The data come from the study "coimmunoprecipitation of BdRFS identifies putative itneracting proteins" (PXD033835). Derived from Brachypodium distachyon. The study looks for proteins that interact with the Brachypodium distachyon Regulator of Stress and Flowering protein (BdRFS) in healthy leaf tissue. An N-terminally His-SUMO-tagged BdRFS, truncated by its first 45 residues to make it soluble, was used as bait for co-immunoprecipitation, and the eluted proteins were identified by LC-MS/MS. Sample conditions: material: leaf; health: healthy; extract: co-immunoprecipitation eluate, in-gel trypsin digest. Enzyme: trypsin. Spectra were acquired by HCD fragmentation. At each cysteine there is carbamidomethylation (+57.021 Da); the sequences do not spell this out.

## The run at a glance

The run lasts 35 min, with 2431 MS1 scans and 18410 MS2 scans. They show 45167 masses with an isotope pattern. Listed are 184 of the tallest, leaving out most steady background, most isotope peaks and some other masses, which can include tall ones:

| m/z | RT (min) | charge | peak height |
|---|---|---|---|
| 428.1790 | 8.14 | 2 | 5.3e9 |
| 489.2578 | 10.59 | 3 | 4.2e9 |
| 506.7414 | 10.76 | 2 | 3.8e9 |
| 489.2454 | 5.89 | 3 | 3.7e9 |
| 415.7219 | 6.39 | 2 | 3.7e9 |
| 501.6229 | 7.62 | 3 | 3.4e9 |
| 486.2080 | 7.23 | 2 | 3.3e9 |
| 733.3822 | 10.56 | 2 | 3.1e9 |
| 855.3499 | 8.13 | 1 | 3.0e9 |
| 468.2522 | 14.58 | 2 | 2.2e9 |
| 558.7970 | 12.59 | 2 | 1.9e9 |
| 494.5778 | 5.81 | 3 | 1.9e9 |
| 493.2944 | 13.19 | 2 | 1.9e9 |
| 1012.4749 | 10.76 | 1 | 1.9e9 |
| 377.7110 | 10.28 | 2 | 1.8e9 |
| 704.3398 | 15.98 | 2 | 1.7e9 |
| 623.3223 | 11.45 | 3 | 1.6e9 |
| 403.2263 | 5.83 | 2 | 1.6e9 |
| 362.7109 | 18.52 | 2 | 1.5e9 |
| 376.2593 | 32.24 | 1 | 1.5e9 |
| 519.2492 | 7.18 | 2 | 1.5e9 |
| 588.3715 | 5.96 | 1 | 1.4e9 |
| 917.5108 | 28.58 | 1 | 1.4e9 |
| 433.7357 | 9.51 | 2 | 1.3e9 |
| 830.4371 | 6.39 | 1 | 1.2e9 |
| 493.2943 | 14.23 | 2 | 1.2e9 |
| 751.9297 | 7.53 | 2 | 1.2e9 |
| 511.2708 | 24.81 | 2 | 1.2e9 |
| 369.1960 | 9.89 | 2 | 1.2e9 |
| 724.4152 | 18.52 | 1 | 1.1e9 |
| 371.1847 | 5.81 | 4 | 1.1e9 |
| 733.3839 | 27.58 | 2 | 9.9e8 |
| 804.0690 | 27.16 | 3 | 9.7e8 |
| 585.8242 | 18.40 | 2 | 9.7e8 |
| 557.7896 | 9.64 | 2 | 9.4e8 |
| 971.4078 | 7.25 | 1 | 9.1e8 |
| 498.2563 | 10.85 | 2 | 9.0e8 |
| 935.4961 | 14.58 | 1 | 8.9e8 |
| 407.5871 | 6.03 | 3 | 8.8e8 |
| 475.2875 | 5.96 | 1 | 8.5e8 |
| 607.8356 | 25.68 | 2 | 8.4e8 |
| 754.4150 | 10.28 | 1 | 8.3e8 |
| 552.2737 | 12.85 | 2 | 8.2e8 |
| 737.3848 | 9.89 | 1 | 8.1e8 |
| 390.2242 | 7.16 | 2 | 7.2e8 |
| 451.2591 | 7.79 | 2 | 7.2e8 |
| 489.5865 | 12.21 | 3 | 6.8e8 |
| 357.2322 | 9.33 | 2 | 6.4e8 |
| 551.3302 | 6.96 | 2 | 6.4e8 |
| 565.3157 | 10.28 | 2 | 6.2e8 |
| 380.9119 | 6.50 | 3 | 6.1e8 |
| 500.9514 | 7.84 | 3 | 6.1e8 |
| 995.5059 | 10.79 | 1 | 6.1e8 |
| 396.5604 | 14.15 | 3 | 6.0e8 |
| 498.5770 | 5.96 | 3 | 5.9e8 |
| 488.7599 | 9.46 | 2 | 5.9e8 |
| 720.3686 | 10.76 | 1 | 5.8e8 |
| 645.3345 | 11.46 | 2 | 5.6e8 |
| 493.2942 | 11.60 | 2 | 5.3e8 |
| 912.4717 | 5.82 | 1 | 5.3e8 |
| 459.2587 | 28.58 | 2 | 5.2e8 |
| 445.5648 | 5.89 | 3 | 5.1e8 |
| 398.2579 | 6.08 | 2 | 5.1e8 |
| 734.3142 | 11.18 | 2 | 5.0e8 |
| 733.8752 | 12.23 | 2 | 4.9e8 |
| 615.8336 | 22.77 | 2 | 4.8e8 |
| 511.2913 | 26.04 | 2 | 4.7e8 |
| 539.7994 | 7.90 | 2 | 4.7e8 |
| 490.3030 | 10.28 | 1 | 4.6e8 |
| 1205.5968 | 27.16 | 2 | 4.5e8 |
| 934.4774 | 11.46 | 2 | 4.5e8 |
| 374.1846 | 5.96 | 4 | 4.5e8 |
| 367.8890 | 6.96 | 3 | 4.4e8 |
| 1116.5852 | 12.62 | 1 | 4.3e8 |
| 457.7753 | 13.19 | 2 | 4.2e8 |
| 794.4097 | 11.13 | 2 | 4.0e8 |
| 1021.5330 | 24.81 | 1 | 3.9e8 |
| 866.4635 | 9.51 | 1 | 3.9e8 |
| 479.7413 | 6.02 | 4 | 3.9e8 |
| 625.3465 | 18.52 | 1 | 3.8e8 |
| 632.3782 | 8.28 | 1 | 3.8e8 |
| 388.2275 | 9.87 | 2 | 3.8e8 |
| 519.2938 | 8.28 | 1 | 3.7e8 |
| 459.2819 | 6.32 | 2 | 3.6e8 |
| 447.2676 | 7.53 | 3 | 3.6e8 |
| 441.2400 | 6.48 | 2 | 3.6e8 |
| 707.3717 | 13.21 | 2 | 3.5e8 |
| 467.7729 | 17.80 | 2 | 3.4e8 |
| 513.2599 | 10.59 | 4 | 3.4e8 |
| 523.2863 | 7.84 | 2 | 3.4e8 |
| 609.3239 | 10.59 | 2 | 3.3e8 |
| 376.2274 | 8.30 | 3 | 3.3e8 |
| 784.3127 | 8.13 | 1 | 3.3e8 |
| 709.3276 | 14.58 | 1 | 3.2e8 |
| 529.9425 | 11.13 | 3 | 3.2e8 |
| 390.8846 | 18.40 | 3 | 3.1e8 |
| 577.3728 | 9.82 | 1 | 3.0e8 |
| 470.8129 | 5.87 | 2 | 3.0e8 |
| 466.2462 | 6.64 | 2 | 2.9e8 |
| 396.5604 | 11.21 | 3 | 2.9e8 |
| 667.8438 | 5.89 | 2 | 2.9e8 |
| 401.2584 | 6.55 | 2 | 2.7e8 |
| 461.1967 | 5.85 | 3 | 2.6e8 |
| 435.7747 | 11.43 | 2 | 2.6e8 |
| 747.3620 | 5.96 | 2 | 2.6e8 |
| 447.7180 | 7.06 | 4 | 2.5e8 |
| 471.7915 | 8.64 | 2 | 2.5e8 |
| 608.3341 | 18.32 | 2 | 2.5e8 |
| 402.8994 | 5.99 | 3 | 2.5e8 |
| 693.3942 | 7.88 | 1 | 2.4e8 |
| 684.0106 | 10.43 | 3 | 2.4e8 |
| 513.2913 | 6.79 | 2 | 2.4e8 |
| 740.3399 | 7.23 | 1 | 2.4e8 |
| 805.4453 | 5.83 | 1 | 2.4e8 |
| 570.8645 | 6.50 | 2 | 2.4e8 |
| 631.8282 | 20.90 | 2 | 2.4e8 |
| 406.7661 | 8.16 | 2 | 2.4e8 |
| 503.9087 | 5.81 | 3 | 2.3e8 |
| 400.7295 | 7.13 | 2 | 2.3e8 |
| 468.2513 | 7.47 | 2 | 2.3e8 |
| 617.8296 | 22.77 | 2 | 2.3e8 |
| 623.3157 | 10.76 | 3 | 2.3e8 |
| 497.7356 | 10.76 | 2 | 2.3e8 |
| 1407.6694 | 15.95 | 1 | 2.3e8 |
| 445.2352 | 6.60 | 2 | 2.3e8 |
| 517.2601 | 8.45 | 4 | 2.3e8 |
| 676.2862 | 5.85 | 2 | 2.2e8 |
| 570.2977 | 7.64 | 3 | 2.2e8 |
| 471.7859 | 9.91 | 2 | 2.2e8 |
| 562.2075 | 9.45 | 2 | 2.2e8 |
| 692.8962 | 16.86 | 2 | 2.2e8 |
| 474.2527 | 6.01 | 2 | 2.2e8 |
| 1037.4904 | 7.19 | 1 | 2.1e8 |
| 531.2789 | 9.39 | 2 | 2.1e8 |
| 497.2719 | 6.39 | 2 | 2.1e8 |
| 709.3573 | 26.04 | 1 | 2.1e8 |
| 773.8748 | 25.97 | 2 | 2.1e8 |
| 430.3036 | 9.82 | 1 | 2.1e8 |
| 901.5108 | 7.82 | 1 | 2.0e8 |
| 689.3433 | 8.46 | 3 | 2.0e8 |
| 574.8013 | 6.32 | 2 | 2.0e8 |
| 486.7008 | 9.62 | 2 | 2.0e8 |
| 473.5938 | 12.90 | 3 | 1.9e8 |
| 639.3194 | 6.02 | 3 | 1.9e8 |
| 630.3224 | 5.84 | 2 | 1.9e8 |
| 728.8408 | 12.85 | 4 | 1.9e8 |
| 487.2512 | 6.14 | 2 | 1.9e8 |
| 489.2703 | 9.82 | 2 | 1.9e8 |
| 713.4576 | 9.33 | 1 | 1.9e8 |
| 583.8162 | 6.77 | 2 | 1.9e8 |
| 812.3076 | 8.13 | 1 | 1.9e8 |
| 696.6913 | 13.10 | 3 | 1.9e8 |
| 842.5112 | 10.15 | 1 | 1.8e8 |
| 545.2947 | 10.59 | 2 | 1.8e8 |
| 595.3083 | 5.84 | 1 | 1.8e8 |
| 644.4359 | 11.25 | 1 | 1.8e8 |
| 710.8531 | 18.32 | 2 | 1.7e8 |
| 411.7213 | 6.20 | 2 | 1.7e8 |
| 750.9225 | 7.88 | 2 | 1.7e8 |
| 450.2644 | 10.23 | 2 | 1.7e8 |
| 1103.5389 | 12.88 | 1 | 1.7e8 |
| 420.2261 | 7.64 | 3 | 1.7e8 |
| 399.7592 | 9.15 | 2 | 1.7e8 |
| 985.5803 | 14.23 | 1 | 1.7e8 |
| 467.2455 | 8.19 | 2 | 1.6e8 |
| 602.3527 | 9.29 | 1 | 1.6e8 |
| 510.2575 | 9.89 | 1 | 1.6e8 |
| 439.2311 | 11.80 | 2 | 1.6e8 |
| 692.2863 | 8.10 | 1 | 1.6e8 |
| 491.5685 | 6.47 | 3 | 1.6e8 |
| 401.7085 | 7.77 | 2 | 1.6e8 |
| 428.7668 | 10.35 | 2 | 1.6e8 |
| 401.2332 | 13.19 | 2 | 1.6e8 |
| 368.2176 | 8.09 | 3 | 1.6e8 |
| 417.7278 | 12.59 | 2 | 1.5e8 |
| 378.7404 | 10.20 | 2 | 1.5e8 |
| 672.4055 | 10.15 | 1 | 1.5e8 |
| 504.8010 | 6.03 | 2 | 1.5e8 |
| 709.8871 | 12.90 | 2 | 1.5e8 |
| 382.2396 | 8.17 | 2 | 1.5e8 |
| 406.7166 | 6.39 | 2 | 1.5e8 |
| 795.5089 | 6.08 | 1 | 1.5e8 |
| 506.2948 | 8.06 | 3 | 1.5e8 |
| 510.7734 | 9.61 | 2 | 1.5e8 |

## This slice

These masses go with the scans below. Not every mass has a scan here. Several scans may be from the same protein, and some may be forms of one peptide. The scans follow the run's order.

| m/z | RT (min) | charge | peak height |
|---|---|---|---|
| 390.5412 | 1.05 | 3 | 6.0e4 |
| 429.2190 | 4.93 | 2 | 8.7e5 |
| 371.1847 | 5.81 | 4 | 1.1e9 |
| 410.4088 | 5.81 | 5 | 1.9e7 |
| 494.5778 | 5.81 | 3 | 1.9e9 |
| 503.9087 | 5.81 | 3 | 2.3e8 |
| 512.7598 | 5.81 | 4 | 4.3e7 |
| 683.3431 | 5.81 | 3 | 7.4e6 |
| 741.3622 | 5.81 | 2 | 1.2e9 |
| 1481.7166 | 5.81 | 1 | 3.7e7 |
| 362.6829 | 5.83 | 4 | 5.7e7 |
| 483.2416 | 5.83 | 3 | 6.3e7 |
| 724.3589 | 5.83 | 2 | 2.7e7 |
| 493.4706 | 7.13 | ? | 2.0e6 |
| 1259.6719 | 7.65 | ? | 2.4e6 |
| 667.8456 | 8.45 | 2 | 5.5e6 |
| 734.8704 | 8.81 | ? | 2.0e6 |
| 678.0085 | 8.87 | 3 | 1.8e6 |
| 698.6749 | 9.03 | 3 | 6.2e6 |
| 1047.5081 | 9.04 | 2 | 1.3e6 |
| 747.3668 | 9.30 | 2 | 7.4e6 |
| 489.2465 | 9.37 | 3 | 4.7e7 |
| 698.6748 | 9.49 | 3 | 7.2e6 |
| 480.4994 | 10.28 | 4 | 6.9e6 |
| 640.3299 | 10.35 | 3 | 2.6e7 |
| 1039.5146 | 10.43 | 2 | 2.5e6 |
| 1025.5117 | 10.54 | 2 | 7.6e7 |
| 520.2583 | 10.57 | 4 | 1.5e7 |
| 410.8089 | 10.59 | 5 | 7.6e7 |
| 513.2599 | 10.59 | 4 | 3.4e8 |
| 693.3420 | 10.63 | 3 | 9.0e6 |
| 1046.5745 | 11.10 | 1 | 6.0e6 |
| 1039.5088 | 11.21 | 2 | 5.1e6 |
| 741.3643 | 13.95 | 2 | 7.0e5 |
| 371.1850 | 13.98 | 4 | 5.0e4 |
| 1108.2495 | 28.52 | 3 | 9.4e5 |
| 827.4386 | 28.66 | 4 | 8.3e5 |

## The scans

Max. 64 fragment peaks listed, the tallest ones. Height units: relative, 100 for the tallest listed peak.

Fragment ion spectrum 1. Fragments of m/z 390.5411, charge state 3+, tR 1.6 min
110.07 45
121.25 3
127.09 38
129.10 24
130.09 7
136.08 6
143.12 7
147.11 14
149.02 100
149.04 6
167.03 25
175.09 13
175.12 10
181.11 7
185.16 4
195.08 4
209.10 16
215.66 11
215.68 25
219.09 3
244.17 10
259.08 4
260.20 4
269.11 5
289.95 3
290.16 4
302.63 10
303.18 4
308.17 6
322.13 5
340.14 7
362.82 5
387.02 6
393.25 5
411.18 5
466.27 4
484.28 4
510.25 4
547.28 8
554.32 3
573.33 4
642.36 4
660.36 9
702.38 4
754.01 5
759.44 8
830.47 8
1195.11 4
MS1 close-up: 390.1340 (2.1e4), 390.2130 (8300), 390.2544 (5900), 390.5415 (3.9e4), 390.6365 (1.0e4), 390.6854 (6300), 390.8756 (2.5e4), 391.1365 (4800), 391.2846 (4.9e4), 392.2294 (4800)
Interpretation: AMHAVIDRQ[Deamidated]K
Certainty: 0.98
Alternative assignments: none found
From: Ribulose bisphosphate carboxylase large chain (rbcL, B3TN59)
Assignments: 147.11 y1, 547.28 y4, 660.36 y5, 759.44 y6, 830.47 y7, 484.28 y8++, 340.14 b3, 411.18 b4, 510.25 b5, 129.10 y1-H2O, 130.09 y1-NH3, 642.36 y5-H2O, 322.13 b3-H2O, 175.09 a2, 110.07 Imm-H

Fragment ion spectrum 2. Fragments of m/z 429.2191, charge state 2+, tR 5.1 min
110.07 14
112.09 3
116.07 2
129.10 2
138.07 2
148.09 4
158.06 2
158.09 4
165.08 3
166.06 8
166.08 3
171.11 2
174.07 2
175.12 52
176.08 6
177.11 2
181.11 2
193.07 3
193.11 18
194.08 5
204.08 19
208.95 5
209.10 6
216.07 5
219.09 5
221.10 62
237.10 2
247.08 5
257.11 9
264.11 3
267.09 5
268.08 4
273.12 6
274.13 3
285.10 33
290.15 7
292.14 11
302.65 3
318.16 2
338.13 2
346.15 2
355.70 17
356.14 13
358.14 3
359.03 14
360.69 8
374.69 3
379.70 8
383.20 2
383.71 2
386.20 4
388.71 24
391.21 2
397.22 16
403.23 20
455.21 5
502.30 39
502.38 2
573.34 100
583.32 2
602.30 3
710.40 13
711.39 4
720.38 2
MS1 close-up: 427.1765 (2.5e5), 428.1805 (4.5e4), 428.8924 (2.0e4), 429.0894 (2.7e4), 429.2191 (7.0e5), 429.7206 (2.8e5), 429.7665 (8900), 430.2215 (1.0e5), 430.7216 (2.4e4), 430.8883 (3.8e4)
Interpretation: M[Oxidation]HAVIDR
Certainty: 0.99
Alternative assignments: none found
From: Ribulose bisphosphate carboxylase large chain (rbcL, B3TN59)
Assignments: 175.12 y1, 290.15 y2, 403.23 y3, 502.30 y4, 573.34 y5, 710.40 y6, 355.70 y6++, 285.10 b2, 356.14 b3, 455.21 b4, 158.09 y1-NH3, 273.12 y2-NH3, 386.20 y3-NH3, 221.10 b2-CH4SO, 267.09 b2-H2O, 292.14 b3-CH4SO, 338.13 b3-H2O, 391.21 b4-CH4SO, 257.11 a2, 397.22 prec-CH4SO++, 171.11 internal-AV, 181.11 internal-HA-CO, 209.10 internal-HA, 110.07 Imm-H, 112.09 Imm-R-NH3

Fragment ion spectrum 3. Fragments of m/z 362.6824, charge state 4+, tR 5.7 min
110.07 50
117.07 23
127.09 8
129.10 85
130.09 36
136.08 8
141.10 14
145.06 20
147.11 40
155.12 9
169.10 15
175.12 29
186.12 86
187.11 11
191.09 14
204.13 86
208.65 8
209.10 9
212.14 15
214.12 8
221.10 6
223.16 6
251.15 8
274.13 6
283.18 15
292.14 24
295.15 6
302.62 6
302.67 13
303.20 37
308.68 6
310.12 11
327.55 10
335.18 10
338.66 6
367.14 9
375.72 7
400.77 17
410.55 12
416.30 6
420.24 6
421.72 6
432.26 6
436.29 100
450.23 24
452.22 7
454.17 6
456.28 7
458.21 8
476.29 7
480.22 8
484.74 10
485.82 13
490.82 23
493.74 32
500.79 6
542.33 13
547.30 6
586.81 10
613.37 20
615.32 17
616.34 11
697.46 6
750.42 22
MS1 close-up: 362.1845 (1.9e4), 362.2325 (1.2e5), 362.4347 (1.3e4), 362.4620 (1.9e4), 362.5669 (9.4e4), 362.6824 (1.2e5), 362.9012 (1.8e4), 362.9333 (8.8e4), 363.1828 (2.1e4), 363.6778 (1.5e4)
Interpretation: MSGGDHIHAGT[Dehydrated]VVGK
Certainty: 0.85
Alternative assignments: none found
From: Ribulose bisphosphate carboxylase large chain (rbcL, B3TN59)
Assignments: 147.11 y1, 204.13 y2, 303.20 y3, 542.33 y6, 613.37 y7, 750.42 y8, 375.72 y8++, 432.26 y9++, 500.79 y10++, 586.81 y12++, 615.32 y13++, 410.55 y13+++, 129.10 y1-H2O, 130.09 y1-NH3, 186.12 y2-H2O, 187.11 y2-NH3, 191.09 a2, 310.12 internal-GDH, 367.14 internal-GGDH, 110.07 Imm-H

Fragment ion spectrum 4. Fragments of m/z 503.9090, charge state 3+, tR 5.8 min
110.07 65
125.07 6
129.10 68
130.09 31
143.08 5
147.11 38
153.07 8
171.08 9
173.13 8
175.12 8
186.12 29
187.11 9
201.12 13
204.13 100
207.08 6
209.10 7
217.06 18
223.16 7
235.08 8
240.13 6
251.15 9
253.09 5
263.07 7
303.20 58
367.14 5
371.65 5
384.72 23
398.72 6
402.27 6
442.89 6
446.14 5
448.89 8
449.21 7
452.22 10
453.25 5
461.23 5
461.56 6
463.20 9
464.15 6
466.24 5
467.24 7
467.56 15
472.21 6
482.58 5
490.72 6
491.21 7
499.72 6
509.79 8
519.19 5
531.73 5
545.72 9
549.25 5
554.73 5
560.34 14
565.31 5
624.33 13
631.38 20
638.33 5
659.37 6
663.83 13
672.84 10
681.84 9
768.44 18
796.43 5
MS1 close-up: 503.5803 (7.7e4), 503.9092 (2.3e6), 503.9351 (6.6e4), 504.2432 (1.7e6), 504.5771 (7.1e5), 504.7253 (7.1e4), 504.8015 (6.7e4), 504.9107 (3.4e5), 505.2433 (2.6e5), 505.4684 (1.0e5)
Relative to scan 3, this peptide measures about 62.00 Da heavier. Recurring here: scan 3's y1, y2 and y3.
Interpretation: M[Oxidation]S[Formyl]GGDHIHAGTVVGK
Certainty: 0.80
Alternative assignments: none found
From: Ribulose bisphosphate carboxylase large chain (rbcL, B3TN59), if the peptide is right
Assignments: 147.11 y1, 204.13 y2, 303.20 y3, 402.27 y4, 560.34 y6, 631.38 y7, 768.44 y8, 384.72 y8++, 509.79 y10++, 624.33 y13++, 681.84 y14++, 263.07 b2, 371.65 b7++, 554.73 b11++, 129.10 y1-H2O, 130.09 y1-NH3, 186.12 y2-H2O, 187.11 y2-NH3, 672.84 y14-H2O++, 545.72 b11-H2O++, 235.08 a2, 482.58 prec-CH4SO+++, 173.13 internal-TV-CO, 201.12 internal-TV, 209.10 internal-HA, 223.16 internal-HI-CO, 251.15 internal-HI, 253.09 internal-DH, 367.14 internal-GGDH, 110.07 Imm-H

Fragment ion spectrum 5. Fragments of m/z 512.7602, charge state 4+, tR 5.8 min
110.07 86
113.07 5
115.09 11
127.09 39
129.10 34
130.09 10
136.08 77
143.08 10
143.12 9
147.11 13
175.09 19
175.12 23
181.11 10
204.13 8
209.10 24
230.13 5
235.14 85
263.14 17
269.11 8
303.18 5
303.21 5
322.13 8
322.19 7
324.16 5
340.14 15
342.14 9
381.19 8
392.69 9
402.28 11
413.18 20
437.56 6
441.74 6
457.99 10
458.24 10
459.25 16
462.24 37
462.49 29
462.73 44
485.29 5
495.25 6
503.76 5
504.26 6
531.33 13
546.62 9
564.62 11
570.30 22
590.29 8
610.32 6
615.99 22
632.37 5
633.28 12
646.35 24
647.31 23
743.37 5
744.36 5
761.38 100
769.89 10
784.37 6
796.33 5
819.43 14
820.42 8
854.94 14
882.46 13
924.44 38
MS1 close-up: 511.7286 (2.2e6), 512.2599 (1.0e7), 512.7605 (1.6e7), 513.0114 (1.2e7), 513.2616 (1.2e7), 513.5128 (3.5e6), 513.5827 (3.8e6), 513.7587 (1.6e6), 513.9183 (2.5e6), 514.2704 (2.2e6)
Interpretation: AMHAVIDRQKNHGMHFR
Certainty: 0.99
Alternative assignments: none found
From: Ribulose bisphosphate carboxylase large chain (rbcL, B3TN59)
Assignments: 175.12 y1, 322.19 y2, 459.25 y3, 230.13 y3++, 590.29 y4, 647.31 y5, 324.16 y5++, 784.37 y6, 392.69 y6++, 437.56 y10+++, 769.89 y12++, 819.43 y13++, 546.62 y13+++, 854.94 y14++, 570.30 y14+++, 615.99 y15+++, 462.24 y15++++, 340.14 b3, 761.38 y12-NH3++, 322.13 b3-H2O, 175.09 a2, 110.07 Imm-H, 462.49 y15++++ iso1
Probably co-isolated: VYDDEVRK, charge 2, m/z 512.26; its peaks: 147.11 y1, 263.14 b2, 402.28 y3, 531.33 y4, 646.35 y5, 924.44 y7

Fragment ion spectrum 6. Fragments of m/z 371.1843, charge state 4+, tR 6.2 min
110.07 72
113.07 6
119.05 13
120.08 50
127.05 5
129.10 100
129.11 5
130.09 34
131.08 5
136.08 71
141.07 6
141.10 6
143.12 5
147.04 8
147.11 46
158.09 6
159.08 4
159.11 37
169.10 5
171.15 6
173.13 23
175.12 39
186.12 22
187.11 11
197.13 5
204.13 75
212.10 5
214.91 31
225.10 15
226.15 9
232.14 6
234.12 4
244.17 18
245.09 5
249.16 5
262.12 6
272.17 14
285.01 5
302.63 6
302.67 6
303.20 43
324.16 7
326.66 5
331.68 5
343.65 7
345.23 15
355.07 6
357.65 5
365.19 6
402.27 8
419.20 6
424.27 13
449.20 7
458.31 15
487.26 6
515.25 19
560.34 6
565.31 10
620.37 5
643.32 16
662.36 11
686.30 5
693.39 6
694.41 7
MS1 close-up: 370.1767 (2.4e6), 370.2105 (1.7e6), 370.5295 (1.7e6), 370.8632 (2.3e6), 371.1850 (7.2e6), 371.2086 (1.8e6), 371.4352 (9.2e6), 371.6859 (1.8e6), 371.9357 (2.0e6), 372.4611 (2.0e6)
Compared with scan 3, the neutral mass is about 34.01 Da heavier. The peaks in common include scan 3's y1, y2 and y3.
Interpretation: M[Oxidation]SGGDHIHAGTVVGK
Certainty: 0.90
Alternative assignments: none found
From: Ribulose bisphosphate carboxylase large chain (rbcL, B3TN59)
Assignments: 147.11 y1, 204.13 y2, 303.20 y3, 402.27 y4, 560.34 y6, 357.65 b7++, 129.10 y1-H2O, 130.09 y1-NH3, 186.12 y2-H2O, 187.11 y2-NH3, 110.07 Imm-H

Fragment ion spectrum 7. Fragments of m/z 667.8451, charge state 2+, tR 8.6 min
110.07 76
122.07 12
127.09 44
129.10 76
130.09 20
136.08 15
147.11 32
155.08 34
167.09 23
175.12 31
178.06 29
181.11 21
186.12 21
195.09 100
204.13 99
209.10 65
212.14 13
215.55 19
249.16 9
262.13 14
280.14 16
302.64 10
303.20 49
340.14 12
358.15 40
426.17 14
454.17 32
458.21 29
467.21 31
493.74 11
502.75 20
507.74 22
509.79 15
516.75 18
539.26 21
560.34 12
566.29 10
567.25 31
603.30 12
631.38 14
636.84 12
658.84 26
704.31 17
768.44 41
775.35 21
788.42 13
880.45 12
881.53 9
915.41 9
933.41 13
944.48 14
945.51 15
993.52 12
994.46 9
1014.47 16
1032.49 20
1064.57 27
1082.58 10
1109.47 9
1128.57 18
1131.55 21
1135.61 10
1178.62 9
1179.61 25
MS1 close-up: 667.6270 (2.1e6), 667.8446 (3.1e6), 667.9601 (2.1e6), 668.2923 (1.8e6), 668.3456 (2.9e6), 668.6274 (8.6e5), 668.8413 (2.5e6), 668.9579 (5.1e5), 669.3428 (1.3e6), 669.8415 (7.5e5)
Compared with scan 3, this peptide measures about 113.02 Da lighter. Recurring here: scan 3's y1, y2 and y3.
Interpretation: SGGDHIHAGTVVGK
Certainty: 0.99
Alternative assignments: none found
From: Ribulose bisphosphate carboxylase large chain (rbcL, B3TN59)
Assignments: 147.11 y1, 204.13 y2, 303.20 y3, 560.34 y6, 631.38 y7, 768.44 y8, 881.53 y9, 509.79 y10++, 454.17 b5, 567.25 b6, 704.31 b7, 775.35 b8, 933.41 b10, 467.21 b10++, 1032.49 b11, 516.75 b11++, 1131.55 b12, 566.29 b12++, 129.10 y1-H2O, 130.09 y1-NH3, 186.12 y2-H2O, 915.41 b10-H2O, 458.21 b10-H2O++, 1014.47 b11-H2O, 507.74 b11-H2O++, 426.17 a5, 539.26 a6, 658.84 prec-H2O++, 181.11 internal-HA-CO, 209.10 internal-HA, 110.07 Imm-H

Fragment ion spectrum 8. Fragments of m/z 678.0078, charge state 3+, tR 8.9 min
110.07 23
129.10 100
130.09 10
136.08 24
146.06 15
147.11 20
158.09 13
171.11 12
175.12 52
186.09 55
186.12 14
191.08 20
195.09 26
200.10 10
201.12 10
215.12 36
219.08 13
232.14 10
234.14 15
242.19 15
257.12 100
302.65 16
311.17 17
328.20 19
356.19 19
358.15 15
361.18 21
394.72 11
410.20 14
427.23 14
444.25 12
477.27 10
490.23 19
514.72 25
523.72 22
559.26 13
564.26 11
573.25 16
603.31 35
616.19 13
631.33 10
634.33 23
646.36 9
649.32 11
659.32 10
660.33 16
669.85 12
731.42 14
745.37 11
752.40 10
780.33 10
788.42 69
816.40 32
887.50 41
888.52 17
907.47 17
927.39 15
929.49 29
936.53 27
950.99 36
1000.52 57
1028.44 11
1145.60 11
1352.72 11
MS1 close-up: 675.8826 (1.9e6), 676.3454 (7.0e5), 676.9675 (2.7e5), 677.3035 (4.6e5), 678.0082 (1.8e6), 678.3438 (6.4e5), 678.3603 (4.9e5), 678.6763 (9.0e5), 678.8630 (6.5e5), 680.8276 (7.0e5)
Against scan 3, this peptide measures about 584.30 Da heavier. Shifted by that mass, divided by the ion's charge: that scan's y2 to 788.42 (y7 here), y3 to 887.50 (y8 here), y13++ to 907.47 (y18++ here).
Interpretation: MSGGD[Dehydrated]HIHAGTVVGKLEGER
Certainty: 0.75
Alternative assignments: MSGGDHIHAGT[Dehydrated]VVGKLEGER (0.05)
Localization is not certain.
From: Ribulose bisphosphate carboxylase large chain (rbcL, B3TN59), if the peptide is right
Assignments (best match): 175.12 y1, 361.18 y3, 490.23 y4, 603.31 y5, 788.42 y7, 394.72 y7++, 887.50 y8, 444.25 y8++, 1352.72 y13, 907.47 y18++, 950.99 y19++, 634.33 y19+++, 219.08 b2, 523.72 b11++, 573.25 b12++, 158.09 y1-NH3, 927.39 b10-H2O, 1028.44 b11-H2O, 514.72 b11-H2O++, 564.26 b12-H2O++, 191.08 a2, 110.07 Imm-H

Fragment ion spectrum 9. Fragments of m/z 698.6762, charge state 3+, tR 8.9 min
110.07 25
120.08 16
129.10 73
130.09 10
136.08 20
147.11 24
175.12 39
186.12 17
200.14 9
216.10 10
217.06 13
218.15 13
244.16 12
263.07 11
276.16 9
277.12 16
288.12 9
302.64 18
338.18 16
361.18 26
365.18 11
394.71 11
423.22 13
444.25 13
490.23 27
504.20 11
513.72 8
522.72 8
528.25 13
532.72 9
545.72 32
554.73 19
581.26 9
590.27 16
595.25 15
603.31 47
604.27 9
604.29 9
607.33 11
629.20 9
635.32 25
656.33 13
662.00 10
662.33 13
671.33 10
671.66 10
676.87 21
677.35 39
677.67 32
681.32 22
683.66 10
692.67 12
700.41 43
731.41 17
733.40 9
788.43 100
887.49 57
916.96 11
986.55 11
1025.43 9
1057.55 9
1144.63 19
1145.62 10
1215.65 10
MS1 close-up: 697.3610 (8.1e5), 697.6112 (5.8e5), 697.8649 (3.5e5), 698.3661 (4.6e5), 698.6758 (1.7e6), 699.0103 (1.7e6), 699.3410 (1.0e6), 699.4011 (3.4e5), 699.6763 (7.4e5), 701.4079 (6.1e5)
Interpretation: M[Oxidation]S[Formyl]GGDHIHAGTVVGKLEGER
Certainty: 0.65
Alternative assignments: [Formyl]-M[Oxidation]SGGDHIHAGTVVGKLEGER (0.20)
Localization is not certain.
From: Ribulose bisphosphate carboxylase large chain (rbcL, B3TN59)
Assignments (best match): 175.12 y1, 361.18 y3, 490.23 y4, 603.31 y5, 731.41 y6, 788.43 y7, 394.71 y7++, 887.49 y8, 444.25 y8++, 986.55 y9, 1144.63 y11, 1215.65 y12, 676.87 y13++, 733.40 y14++, 263.07 b2, 629.20 b6, 504.20 b10++, 554.73 b11++, 545.72 b11-H2O++, 595.25 b12-H2O++, 692.67 prec-H2O+++, 186.12 internal-GK, 110.07 Imm-H

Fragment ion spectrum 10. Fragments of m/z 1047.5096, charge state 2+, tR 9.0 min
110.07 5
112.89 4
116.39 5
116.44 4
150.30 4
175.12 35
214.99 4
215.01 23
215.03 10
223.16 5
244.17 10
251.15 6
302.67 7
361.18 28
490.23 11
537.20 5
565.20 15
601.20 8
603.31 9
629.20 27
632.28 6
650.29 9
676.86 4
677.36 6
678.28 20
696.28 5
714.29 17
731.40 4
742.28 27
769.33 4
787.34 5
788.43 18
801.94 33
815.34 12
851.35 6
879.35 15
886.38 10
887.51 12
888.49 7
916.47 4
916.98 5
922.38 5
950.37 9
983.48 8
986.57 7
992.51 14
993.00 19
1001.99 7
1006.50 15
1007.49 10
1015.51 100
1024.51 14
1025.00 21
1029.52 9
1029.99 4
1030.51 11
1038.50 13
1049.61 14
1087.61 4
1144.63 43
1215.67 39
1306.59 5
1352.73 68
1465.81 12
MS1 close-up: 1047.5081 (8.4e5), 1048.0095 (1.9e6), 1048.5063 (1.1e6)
Interpretation: M[Oxidation]S[Formyl]GGDHIHAGTVVGKLEGER
Certainty: 0.75
Alternative assignments: [Formyl]-M[Oxidation]SGGDHIHAGTVVGKLEGER (0.15)
Localization is not certain.
From: Ribulose bisphosphate carboxylase large chain (rbcL, B3TN59)
Assignments (best match): 175.12 y1, 361.18 y3, 490.23 y4, 603.31 y5, 731.40 y6, 788.43 y7, 887.51 y8, 986.57 y9, 1087.61 y10, 1144.63 y11, 1215.67 y12, 1352.73 y13, 676.86 y13++, 1465.81 y14, 801.94 y15++, 916.47 y18++, 629.20 b6, 742.28 b7, 879.35 b8, 950.37 b9, 1306.59 b13, 565.20 b6-CH4SO, 678.28 b7-CH4SO, 815.34 b8-CH4SO, 886.38 b9-CH4SO, 601.20 a6, 714.29 a7, 851.35 a8, 922.38 a9, 1015.51 prec-CH4SO++, 1038.50 prec-H2O++, 223.16 internal-HI-CO, 251.15 internal-HI, 110.07 Imm-H, 677.36 y13++ iso1, 916.98 y18++ iso1

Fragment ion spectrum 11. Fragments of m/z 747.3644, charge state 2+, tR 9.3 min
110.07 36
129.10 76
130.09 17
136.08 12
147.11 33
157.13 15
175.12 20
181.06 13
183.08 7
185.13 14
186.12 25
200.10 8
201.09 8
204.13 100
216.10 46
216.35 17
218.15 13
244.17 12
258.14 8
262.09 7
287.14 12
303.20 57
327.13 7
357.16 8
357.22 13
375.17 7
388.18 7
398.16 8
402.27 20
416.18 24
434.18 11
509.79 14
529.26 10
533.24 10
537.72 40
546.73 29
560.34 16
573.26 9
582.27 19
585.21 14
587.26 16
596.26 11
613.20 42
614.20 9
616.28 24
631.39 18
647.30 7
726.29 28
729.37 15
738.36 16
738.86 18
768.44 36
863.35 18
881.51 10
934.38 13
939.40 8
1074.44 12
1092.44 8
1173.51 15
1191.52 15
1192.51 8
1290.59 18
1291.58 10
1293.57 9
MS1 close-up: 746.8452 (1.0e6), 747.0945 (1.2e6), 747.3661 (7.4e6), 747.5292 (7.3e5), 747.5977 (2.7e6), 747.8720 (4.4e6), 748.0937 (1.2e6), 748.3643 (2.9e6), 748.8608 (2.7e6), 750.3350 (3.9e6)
Interpretation: MS[Formyl]GGDHIHAGTVVGK
Certainty: 0.45
Alternative assignments: [Formyl]-MSGGDHIHAGTVVGK (0.40)
Localization is not certain.
From: Ribulose bisphosphate carboxylase large chain (rbcL, B3TN59)
Assignments (best match): 147.11 y1, 204.13 y2, 303.20 y3, 402.27 y4, 560.34 y6, 768.44 y8, 881.51 y9, 509.79 y10++, 613.20 b6, 726.29 b7, 863.35 b8, 934.38 b9, 1092.44 b11, 546.73 b11++, 1191.52 b12, 596.26 b12++, 1290.59 b13, 129.10 y1-H2O, 130.09 y1-NH3, 186.12 y2-H2O, 1074.44 b11-H2O, 537.72 b11-H2O++, 1173.51 b12-H2O, 587.26 b12-H2O++, 585.21 a6, 738.36 prec-H2O++, 258.14 internal-GTV, 110.07 Imm-H, 738.86 prec-H2O++ iso1

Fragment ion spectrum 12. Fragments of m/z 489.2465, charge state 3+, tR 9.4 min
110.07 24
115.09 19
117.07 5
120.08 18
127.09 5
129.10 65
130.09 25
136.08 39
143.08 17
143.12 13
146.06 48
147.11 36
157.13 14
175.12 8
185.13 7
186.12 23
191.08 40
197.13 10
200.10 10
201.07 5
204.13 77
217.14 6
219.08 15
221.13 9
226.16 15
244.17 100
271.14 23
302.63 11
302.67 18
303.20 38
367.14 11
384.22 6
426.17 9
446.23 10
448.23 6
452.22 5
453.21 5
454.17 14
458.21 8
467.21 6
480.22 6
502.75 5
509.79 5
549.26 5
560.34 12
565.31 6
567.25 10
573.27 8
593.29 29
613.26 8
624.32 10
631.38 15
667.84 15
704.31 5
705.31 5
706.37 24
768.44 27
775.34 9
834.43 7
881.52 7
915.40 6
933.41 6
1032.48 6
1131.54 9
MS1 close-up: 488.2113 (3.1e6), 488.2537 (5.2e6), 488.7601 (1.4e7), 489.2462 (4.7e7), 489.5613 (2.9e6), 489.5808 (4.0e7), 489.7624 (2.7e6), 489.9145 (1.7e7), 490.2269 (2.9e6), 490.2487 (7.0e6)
Compared with scan 6, this peptide measures about 15.99 Da lighter. The peaks in common include that scan's y1, y2, y3 and y6.
Interpretation: MSGGDHIHAGTVVGK
Certainty: 0.99
Alternative assignments: none found
From: Ribulose bisphosphate carboxylase large chain (rbcL, B3TN59)
Assignments: 147.11 y1, 204.13 y2, 303.20 y3, 560.34 y6, 631.38 y7, 768.44 y8, 881.52 y9, 509.79 y10++, 624.32 y13++, 667.84 y14++, 219.08 b2, 129.10 y1-H2O, 130.09 y1-NH3, 186.12 y2-H2O, 201.07 b2-H2O, 573.27 b12-H2O++, 191.08 a2, 367.14 internal-GGDH, 110.07 Imm-H

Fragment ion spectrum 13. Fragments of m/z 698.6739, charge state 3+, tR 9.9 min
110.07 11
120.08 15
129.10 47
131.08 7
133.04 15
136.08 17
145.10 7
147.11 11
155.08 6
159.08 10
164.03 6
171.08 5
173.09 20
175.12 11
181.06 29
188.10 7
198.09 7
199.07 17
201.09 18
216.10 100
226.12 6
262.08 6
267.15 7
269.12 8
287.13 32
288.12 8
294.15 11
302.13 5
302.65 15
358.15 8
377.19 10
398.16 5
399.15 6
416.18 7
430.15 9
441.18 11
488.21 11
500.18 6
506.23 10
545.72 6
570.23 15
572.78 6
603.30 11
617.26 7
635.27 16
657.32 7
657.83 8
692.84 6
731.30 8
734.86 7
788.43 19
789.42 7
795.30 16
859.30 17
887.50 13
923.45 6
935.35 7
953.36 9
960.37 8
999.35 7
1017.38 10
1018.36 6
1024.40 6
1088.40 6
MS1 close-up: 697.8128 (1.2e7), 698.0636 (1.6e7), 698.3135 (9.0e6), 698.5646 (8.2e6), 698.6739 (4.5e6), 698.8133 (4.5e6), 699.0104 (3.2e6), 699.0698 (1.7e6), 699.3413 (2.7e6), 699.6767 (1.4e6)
Interpretation: M[Oxidation]S[Formyl]GGDHIHAGTVVGKLEGER
Certainty: 0.20
Alternative assignments: M[Oxidation]SGGDHIHAGT[Formyl]VVGKLEGER (0.15)
Localization is not certain.
From: Ribulose bisphosphate carboxylase large chain (rbcL, B3TN59), if the peptide is right
Assignments (best match): 175.12 y1, 603.30 y5, 788.43 y7, 887.50 y8, 287.13 y2-NH3, 199.07 b2-CH4SO, 545.72 b11-H2O++, 110.07 Imm-H

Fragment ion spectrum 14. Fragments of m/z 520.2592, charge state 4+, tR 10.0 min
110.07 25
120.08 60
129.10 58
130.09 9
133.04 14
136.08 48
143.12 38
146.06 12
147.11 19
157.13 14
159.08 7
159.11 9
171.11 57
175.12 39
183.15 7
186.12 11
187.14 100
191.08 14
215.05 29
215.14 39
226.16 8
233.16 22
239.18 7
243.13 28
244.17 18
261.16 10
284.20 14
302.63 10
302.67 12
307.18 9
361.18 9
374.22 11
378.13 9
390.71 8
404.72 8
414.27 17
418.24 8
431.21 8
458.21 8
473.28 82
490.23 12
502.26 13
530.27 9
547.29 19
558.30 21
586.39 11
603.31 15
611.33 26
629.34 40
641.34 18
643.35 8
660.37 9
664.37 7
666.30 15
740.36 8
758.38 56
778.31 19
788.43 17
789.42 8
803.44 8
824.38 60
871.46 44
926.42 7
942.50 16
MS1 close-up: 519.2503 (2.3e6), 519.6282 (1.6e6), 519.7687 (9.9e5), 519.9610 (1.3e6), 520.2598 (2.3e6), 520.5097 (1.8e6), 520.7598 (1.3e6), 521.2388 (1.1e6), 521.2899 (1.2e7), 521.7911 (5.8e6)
Interpretation: MSGGDHIHAGT[Formyl]VVGKLEGER
Certainty: 0.25
Alternative assignments: MS[Formyl]GGDHIHAGTVVGKLEGER (0.10)
Localization is not certain.
From: Ribulose bisphosphate carboxylase large chain (rbcL, B3TN59), if the peptide is right
Assignments (best match): 175.12 y1, 361.18 y3, 490.23 y4, 603.31 y5, 788.43 y7, 558.30 y10++, 530.27 b16+++, 191.08 a2, 110.07 Imm-H

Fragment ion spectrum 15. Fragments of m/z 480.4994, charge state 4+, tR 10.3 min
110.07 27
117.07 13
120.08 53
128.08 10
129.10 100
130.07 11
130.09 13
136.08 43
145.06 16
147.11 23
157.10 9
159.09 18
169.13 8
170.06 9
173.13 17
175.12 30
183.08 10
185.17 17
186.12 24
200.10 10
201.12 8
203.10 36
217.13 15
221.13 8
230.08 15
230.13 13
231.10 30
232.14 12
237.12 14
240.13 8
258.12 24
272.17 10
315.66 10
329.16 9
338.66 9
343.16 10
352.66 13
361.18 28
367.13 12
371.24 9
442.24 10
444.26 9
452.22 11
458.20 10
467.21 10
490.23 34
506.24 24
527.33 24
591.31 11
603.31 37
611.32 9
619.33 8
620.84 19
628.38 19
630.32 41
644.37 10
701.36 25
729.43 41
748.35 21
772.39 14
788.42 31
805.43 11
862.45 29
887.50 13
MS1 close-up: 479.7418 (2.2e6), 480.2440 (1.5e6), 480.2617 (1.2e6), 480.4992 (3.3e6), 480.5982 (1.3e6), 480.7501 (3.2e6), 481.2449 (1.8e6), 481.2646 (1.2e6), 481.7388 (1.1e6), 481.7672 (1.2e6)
Relative to scan 7, the neutral mass is about 584.29 Da heavier. Shared peaks include scan 7's b10++. Shifted by that mass: scan 7's y2 to 788.42 (y7 here), y3 to 887.50 (y8 here).
Interpretation: SGGDHIHAGTVVGKLEGER
Certainty: 0.99
Alternative assignments: none found
From: Ribulose bisphosphate carboxylase large chain (rbcL, B3TN59)
Assignments: 175.12 y1, 361.18 y3, 490.23 y4, 603.31 y5, 788.42 y7, 887.50 y8, 444.26 y8++, 611.32 y18+++, 145.06 b2, 352.66 b7++, 467.21 b10++, 458.20 b10-H2O++, 117.07 a2, 230.08 internal-GGD, 110.07 Imm-H

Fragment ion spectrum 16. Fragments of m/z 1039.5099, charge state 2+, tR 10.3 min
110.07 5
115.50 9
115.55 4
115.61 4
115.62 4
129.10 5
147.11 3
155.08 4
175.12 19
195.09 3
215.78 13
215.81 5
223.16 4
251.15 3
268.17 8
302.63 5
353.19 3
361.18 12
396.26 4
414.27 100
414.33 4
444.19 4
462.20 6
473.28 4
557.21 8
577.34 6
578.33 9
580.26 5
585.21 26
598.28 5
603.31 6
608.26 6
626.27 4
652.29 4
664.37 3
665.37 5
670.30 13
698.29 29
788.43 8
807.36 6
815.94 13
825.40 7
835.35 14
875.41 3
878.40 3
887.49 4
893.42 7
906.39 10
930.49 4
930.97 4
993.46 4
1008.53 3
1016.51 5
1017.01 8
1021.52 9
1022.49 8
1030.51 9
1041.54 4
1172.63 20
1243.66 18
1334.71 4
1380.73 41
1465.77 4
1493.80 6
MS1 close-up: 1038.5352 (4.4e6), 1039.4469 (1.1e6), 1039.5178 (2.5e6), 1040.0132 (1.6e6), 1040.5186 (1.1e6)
Relative to scan 15, the neutral mass is about 159.04 Da heavier. The peaks in common include that scan's y1, y3, y5, y7 and y8.
Interpretation: MSGGDHIHAGT[Formyl]VVGKLEGER
Certainty: 0.85
Alternative assignments: none found
From: Ribulose bisphosphate carboxylase large chain (rbcL, B3TN59)
Assignments: 175.12 y1, 361.18 y3, 603.31 y5, 788.43 y7, 887.49 y8, 1172.63 y11, 1243.66 y12, 1380.73 y13, 1493.80 y14, 815.94 y15++, 585.21 b6, 698.29 b7, 835.35 b8, 906.39 b9, 557.21 a6, 670.30 a7, 1030.51 prec-H2O++, 223.16 internal-HI-CO, 251.15 internal-HI, 110.07 Imm-H

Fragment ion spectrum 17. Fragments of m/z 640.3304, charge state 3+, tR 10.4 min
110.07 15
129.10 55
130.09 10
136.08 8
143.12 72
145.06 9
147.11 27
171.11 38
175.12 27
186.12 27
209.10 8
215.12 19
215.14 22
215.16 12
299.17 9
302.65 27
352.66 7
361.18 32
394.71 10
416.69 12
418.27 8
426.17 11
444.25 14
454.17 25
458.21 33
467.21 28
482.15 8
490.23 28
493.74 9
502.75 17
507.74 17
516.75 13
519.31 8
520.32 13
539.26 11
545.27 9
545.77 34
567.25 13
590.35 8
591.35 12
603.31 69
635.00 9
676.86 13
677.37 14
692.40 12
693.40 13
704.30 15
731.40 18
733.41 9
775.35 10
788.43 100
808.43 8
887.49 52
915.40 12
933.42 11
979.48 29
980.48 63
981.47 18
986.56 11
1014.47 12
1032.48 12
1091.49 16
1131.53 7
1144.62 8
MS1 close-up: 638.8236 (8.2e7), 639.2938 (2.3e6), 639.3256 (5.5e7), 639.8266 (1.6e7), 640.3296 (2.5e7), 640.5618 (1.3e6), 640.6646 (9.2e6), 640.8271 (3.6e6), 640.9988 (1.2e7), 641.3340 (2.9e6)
Same neutral mass as scan 15, at another charge and at about the same time. Shared peaks include scan 15's b10++, y1, y3, y4, y5, y7, y8 and y8++.
Interpretation: SGGDHIHAGTVVGKLEGER
Certainty: 0.99
Alternative assignments: none found
From: Ribulose bisphosphate carboxylase large chain (rbcL, B3TN59)
Assignments: 175.12 y1, 361.18 y3, 490.23 y4, 603.31 y5, 731.40 y6, 788.43 y7, 394.71 y7++, 887.49 y8, 444.25 y8++, 986.56 y9, 1144.62 y11, 676.86 y13++, 733.41 y14++, 145.06 b2, 454.17 b5, 567.25 b6, 704.30 b7, 352.66 b7++, 775.35 b8, 416.69 b9++, 933.42 b10, 467.21 b10++, 1032.48 b11, 516.75 b11++, 1131.53 b12, 808.43 b17++, 915.40 b10-H2O, 458.21 b10-H2O++, 1014.47 b11-H2O, 507.74 b11-H2O++, 426.17 a5, 539.26 a6, 186.12 internal-GK, 209.10 internal-HA, 110.07 Imm-H, 677.37 y13++ iso1

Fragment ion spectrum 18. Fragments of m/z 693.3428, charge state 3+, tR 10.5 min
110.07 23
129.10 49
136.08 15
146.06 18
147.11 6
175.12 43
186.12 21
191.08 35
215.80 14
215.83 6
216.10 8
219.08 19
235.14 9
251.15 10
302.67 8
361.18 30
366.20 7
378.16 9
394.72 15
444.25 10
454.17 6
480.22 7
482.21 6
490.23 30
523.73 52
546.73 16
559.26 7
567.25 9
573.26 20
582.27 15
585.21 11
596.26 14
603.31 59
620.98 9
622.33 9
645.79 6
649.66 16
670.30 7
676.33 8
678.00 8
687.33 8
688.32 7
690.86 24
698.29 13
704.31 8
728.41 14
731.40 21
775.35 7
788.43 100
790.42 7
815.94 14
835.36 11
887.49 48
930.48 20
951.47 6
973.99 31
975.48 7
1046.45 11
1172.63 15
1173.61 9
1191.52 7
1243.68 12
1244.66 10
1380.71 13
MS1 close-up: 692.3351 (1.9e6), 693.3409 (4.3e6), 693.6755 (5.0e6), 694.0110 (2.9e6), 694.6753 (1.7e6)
Same neutral mass as scan 16, at another charge and at about the same time. Shared peaks include scan 16's y3, y5, y7, y8, y11, y12, y13 and y15++.
Interpretation: MSGGDHIHAGT[Formyl]VVGKLEGER
Certainty: 0.90
Alternative assignments: none found
From: Ribulose bisphosphate carboxylase large chain (rbcL, B3TN59)
Assignments: 175.12 y1, 361.18 y3, 490.23 y4, 603.31 y5, 731.40 y6, 366.20 y6++, 788.43 y7, 394.72 y7++, 887.49 y8, 444.25 y8++, 1172.63 y11, 1243.68 y12, 622.33 y12++, 1380.71 y13, 690.86 y13++, 815.94 y15++, 930.48 y18++, 973.99 y19++, 649.66 y19+++, 219.08 b2, 585.21 b6, 698.29 b7, 835.36 b8, 482.21 b10++, 546.73 b11++, 1191.52 b12, 596.26 b12++, 645.79 b13++, 191.08 a2, 670.30 a7, 687.33 prec-H2O+++, 186.12 internal-GK, 251.15 internal-HI, 110.07 Imm-H

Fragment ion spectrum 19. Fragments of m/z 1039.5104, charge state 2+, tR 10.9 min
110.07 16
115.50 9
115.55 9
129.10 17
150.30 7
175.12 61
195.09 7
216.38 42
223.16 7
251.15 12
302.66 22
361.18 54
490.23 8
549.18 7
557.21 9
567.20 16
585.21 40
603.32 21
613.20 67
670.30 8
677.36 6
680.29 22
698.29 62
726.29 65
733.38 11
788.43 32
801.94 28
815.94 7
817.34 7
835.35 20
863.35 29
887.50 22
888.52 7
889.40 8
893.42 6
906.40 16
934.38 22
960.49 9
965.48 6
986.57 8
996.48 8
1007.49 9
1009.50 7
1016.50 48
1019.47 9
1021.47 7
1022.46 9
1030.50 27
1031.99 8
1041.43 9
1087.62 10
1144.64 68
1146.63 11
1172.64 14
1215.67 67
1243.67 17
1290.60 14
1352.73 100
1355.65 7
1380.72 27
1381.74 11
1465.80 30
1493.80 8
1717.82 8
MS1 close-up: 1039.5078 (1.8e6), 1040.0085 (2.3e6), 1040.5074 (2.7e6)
The same neutral mass as scan 18, at another charge and at about the same time. A modification may sit on another residue here, which would move the fragments between the two sites. Recurring here: that scan's y1, y3, y4, y5, y7 and y8.
Interpretation: MS[Formyl]GGDHIHAGTVVGKLEGER
Certainty: 0.65
Alternative assignments: [Formyl]-MSGGDHIHAGTVVGKLEGER (0.20)
Localization is not certain.
From: Ribulose bisphosphate carboxylase large chain (rbcL, B3TN59)
Assignments (best match): 175.12 y1, 361.18 y3, 490.23 y4, 603.32 y5, 788.43 y7, 887.50 y8, 986.57 y9, 1087.62 y10, 1144.64 y11, 1215.67 y12, 1352.73 y13, 1465.80 y14, 801.94 y15++, 613.20 b6, 726.29 b7, 863.35 b8, 934.38 b9, 1290.60 b13, 1717.82 b17, 965.48 y19-NH3++, 585.21 a6, 698.29 a7, 835.35 a8, 1030.50 prec-H2O++, 223.16 internal-HI-CO, 251.15 internal-HI, 110.07 Imm-H

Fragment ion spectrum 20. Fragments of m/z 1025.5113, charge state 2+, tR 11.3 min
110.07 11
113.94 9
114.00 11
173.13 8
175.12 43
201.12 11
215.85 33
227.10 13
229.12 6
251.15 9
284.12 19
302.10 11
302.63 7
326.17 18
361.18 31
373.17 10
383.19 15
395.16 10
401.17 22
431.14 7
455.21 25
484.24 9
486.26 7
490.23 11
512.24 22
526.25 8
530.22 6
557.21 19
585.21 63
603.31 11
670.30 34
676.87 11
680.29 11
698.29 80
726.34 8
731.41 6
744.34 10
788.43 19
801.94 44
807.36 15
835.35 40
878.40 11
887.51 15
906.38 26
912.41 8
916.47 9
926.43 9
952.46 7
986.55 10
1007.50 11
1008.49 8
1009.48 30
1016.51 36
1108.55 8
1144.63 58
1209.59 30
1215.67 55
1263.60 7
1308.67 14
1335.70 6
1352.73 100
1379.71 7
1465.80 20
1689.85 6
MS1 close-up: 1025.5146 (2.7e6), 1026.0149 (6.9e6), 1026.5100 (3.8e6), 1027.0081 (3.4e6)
Relative to scan 16, the neutral mass is about 28.00 Da lighter. Recurring here: that scan's b6, b7, b8, b9, y1, y3, y5 and y7. Shifted by that mass, divided by the ion's charge: scan 16's y11 to 1144.63, y12 to 1215.67, y13 to 1352.73, y14 to 1465.80, y15++ to 801.94.
Interpretation: MSGGDHIHAGTVVGKLEGER
Certainty: 0.99
Alternative assignments: none found
From: Ribulose bisphosphate carboxylase large chain (rbcL, B3TN59)
Assignments: 175.12 y1, 361.18 y3, 490.23 y4, 603.31 y5, 731.41 y6, 788.43 y7, 986.55 y9, 1144.63 y11, 1215.67 y12, 1352.73 y13, 676.87 y13++, 1465.80 y14, 801.94 y15++, 916.47 y18++, 585.21 b6, 698.29 b7, 835.35 b8, 906.38 b9, 1689.85 b17, 1335.70 y13-NH3, 680.29 b7-H2O, 557.21 a6, 670.30 a7, 807.36 a8, 878.40 a9, 1016.51 prec-H2O++, 173.13 internal-TV-CO, 201.12 internal-TV, 251.15 internal-HI, 110.07 Imm-H

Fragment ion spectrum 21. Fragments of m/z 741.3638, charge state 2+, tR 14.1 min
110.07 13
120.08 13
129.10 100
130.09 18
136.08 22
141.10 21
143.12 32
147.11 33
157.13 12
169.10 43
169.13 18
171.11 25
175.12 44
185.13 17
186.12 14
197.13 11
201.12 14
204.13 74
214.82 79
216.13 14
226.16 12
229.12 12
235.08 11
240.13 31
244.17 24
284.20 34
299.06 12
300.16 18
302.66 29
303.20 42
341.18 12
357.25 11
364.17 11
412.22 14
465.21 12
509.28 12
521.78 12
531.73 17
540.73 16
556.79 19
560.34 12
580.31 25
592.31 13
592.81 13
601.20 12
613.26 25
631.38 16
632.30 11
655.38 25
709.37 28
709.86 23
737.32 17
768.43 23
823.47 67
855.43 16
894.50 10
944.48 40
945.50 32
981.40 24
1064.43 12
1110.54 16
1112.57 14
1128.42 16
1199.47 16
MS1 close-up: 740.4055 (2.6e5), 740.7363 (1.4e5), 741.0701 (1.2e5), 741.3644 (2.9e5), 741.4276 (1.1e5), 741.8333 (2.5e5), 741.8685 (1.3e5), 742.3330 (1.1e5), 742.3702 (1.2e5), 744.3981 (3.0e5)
The same neutral mass as scan 6, in a different charge state, but 8 min later. Recurring here: that scan's y1, y2, y3 and y6.
Interpretation: M[Oxidation]SGGDHIHAGTVVGK
Certainty: 0.99
Alternative assignments: none found
From: Ribulose bisphosphate carboxylase large chain (rbcL, B3TN59)
Assignments: 147.11 y1, 204.13 y2, 303.20 y3, 560.34 y6, 631.38 y7, 768.43 y8, 235.08 b2, 601.20 b6, 540.73 b11++, 129.10 y1-H2O, 130.09 y1-NH3, 186.12 y2-H2O, 531.73 b11-H2O++, 110.07 Imm-H
Probably co-isolated: GILAM[Oxidation]DESNATCGK, charge 2, m/z 741.83; its peaks: 171.11 b2, 284.20 b3, 364.17 y3, 465.21 y4, 737.32 y7, 981.40 y9, 1199.47 y11

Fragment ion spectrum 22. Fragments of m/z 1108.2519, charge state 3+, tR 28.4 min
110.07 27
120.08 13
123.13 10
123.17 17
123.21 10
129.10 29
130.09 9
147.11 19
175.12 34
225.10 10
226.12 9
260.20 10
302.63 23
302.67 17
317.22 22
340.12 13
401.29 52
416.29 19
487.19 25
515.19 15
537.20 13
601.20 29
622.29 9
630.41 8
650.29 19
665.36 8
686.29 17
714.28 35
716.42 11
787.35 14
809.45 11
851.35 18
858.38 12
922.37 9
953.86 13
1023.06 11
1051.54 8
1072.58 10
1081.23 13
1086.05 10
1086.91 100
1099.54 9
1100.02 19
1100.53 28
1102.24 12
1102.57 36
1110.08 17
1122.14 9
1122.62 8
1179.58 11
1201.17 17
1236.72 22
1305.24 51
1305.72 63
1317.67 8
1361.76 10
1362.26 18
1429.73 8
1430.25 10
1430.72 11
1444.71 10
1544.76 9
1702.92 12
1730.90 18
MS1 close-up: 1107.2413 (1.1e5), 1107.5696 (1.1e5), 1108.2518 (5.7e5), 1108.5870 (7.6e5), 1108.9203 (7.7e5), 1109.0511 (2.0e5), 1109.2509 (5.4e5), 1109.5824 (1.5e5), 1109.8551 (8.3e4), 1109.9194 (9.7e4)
Interpretation: M[Oxidation]SGGDHIHAGTVVGKLEGEREITLGFVDLLR
Certainty: 0.90
Alternative assignments: none found
From: Ribulose bisphosphate carboxylase large chain (rbcL, B3TN59)
Assignments: 175.12 y1, 401.29 y3, 716.42 y12++, 809.45 y14++, 1023.06 y18++, 1122.14 y20++, 1201.17 y22++, 1305.24 y24++, 1361.76 y25++, 601.20 b6, 714.28 b7, 851.35 b8, 922.37 b9, 537.20 b6-CH4SO, 650.29 b7-CH4SO, 787.35 b8-CH4SO, 858.38 b9-CH4SO, 686.29 a7, 1086.91 prec-CH4SO+++, 1102.24 prec-H2O+++, 1102.57 prec-NH3+++, 110.07 Imm-H, 120.08 Imm-F, 1362.26 y25++ iso1

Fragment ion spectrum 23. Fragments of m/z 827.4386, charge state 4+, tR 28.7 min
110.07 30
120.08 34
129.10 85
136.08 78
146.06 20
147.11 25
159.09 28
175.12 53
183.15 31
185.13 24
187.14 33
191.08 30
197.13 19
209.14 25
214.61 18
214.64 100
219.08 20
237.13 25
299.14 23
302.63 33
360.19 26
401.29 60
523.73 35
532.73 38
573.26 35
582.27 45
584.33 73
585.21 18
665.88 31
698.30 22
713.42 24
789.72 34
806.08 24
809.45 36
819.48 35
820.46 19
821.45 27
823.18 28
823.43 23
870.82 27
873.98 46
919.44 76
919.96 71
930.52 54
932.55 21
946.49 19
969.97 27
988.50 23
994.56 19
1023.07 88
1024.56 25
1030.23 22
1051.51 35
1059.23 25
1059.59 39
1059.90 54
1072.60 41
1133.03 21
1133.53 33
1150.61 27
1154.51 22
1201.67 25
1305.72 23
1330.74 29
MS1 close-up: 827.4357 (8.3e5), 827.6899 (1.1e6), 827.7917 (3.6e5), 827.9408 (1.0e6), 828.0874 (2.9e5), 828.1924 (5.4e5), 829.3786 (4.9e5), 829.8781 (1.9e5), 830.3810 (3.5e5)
Against scan 22, the neutral mass is about 16.01 Da lighter. The peaks in common include that scan's y1, y3, y14++ and y18++.
Interpretation: MSGGDHIHAGTVVGKLEGEREITLGFVDLLR
Certainty: 0.99
Alternative assignments: none found
From: Ribulose bisphosphate carboxylase large chain (rbcL, B3TN59)
Assignments: 175.12 y1, 401.29 y3, 819.48 y7, 932.55 y8, 809.45 y14++, 873.98 y15++, 930.52 y16++, 994.56 y17++, 1023.07 y18++, 1072.60 y19++, 1030.23 y29+++, 1059.23 y30+++, 219.08 b2, 585.21 b6, 698.30 b7, 532.73 b11++, 582.27 b12++, 523.73 b11-H2O++, 573.26 b12-H2O++, 191.08 a2, 823.18 prec-NH3++++, 110.07 Imm-H, 120.08 Imm-F, 823.43 prec-NH3++++ iso1

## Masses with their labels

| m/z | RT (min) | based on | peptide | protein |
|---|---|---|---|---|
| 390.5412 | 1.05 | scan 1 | AMHAVIDRQ[Deamidated]K | rbcL |
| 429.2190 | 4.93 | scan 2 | M[Oxidation]HAVIDR | rbcL |
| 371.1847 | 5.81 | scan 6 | M[Oxidation]SGGDHIHAGTVVGK | rbcL |
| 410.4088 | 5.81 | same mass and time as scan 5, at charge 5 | AMHAVIDRQKNHGMHFR | rbcL |
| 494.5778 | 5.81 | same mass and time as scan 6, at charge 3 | M[Oxidation]SGGDHIHAGTVVGK | rbcL |
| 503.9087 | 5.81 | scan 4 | M[Oxidation]S[Formyl]GGDHIHAGTVVGK (uncertain) | rbcL, if the peptide is right |
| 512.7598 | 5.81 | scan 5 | AMHAVIDRQKNHGMHFR | rbcL |
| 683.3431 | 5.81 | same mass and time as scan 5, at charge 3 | AMHAVIDRQKNHGMHFR | rbcL |
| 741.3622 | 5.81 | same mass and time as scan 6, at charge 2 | M[Oxidation]SGGDHIHAGTVVGK | rbcL |
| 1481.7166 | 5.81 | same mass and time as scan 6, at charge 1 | M[Oxidation]SGGDHIHAGTVVGK | rbcL |
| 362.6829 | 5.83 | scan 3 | MSGGDHIHAGT[Dehydrated]VVGK | rbcL |
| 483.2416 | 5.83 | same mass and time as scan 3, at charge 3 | MSGGDHIHAGT[Dehydrated]VVGK | rbcL |
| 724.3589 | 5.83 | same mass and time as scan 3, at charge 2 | MSGGDHIHAGT[Dehydrated]VVGK | rbcL |
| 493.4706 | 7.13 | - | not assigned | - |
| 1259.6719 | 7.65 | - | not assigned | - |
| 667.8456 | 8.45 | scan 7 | SGGDHIHAGTVVGK | rbcL |
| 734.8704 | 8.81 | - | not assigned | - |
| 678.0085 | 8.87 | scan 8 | MSGGD[Dehydrated]HIHAGTVVGKLEGER (uncertain) | rbcL, if the peptide is right |
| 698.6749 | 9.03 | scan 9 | M[Oxidation]S[Formyl]GGDHIHAGTVVGKLEGER (site uncertain) | rbcL |
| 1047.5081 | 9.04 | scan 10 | M[Oxidation]S[Formyl]GGDHIHAGTVVGKLEGER (site uncertain) | rbcL |
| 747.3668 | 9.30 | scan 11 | MS[Formyl]GGDHIHAGTVVGK (site uncertain) | rbcL |
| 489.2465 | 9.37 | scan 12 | MSGGDHIHAGTVVGK | rbcL |
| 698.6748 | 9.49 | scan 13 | M[Oxidation]S[Formyl]GGDHIHAGTVVGKLEGER (only a guess) | rbcL, if the peptide is right |
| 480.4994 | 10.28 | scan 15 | SGGDHIHAGTVVGKLEGER | rbcL |
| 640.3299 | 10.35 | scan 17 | SGGDHIHAGTVVGKLEGER | rbcL |
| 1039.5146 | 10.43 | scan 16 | MSGGDHIHAGT[Formyl]VVGKLEGER | rbcL |
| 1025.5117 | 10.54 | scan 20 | MSGGDHIHAGTVVGKLEGER | rbcL |
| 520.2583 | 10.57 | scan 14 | MSGGDHIHAGT[Formyl]VVGKLEGER (only a guess) | rbcL, if the peptide is right |
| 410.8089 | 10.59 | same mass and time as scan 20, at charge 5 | MSGGDHIHAGTVVGKLEGER | rbcL |
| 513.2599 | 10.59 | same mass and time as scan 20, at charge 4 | MSGGDHIHAGTVVGKLEGER | rbcL |
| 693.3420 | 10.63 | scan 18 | MSGGDHIHAGT[Formyl]VVGKLEGER | rbcL |
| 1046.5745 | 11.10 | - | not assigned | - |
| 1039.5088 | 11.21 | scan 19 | MS[Formyl]GGDHIHAGTVVGKLEGER (site uncertain) | rbcL |
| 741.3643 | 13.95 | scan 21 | M[Oxidation]SGGDHIHAGTVVGK | rbcL |
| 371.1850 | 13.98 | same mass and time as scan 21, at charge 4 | M[Oxidation]SGGDHIHAGTVVGK | rbcL |
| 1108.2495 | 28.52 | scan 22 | M[Oxidation]SGGDHIHAGTVVGKLEGEREITLGFVDLLR | rbcL |
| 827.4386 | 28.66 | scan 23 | MSGGDHIHAGTVVGKLEGEREITLGFVDLLR | rbcL |

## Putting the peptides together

- Scans 1, 2, 3, 5, 6, 7, 9, 10, 11, 12, 15, 16, 17, 18, 19, 20, 21, 22 and 23: 8 peptides of Ribulose bisphosphate carboxylase large chain (rbcL, B3TN59). These scans cover residues 296-312 and 320-350 of its 476 residues. Scans 4, 8, 13 and 14 may belong here too.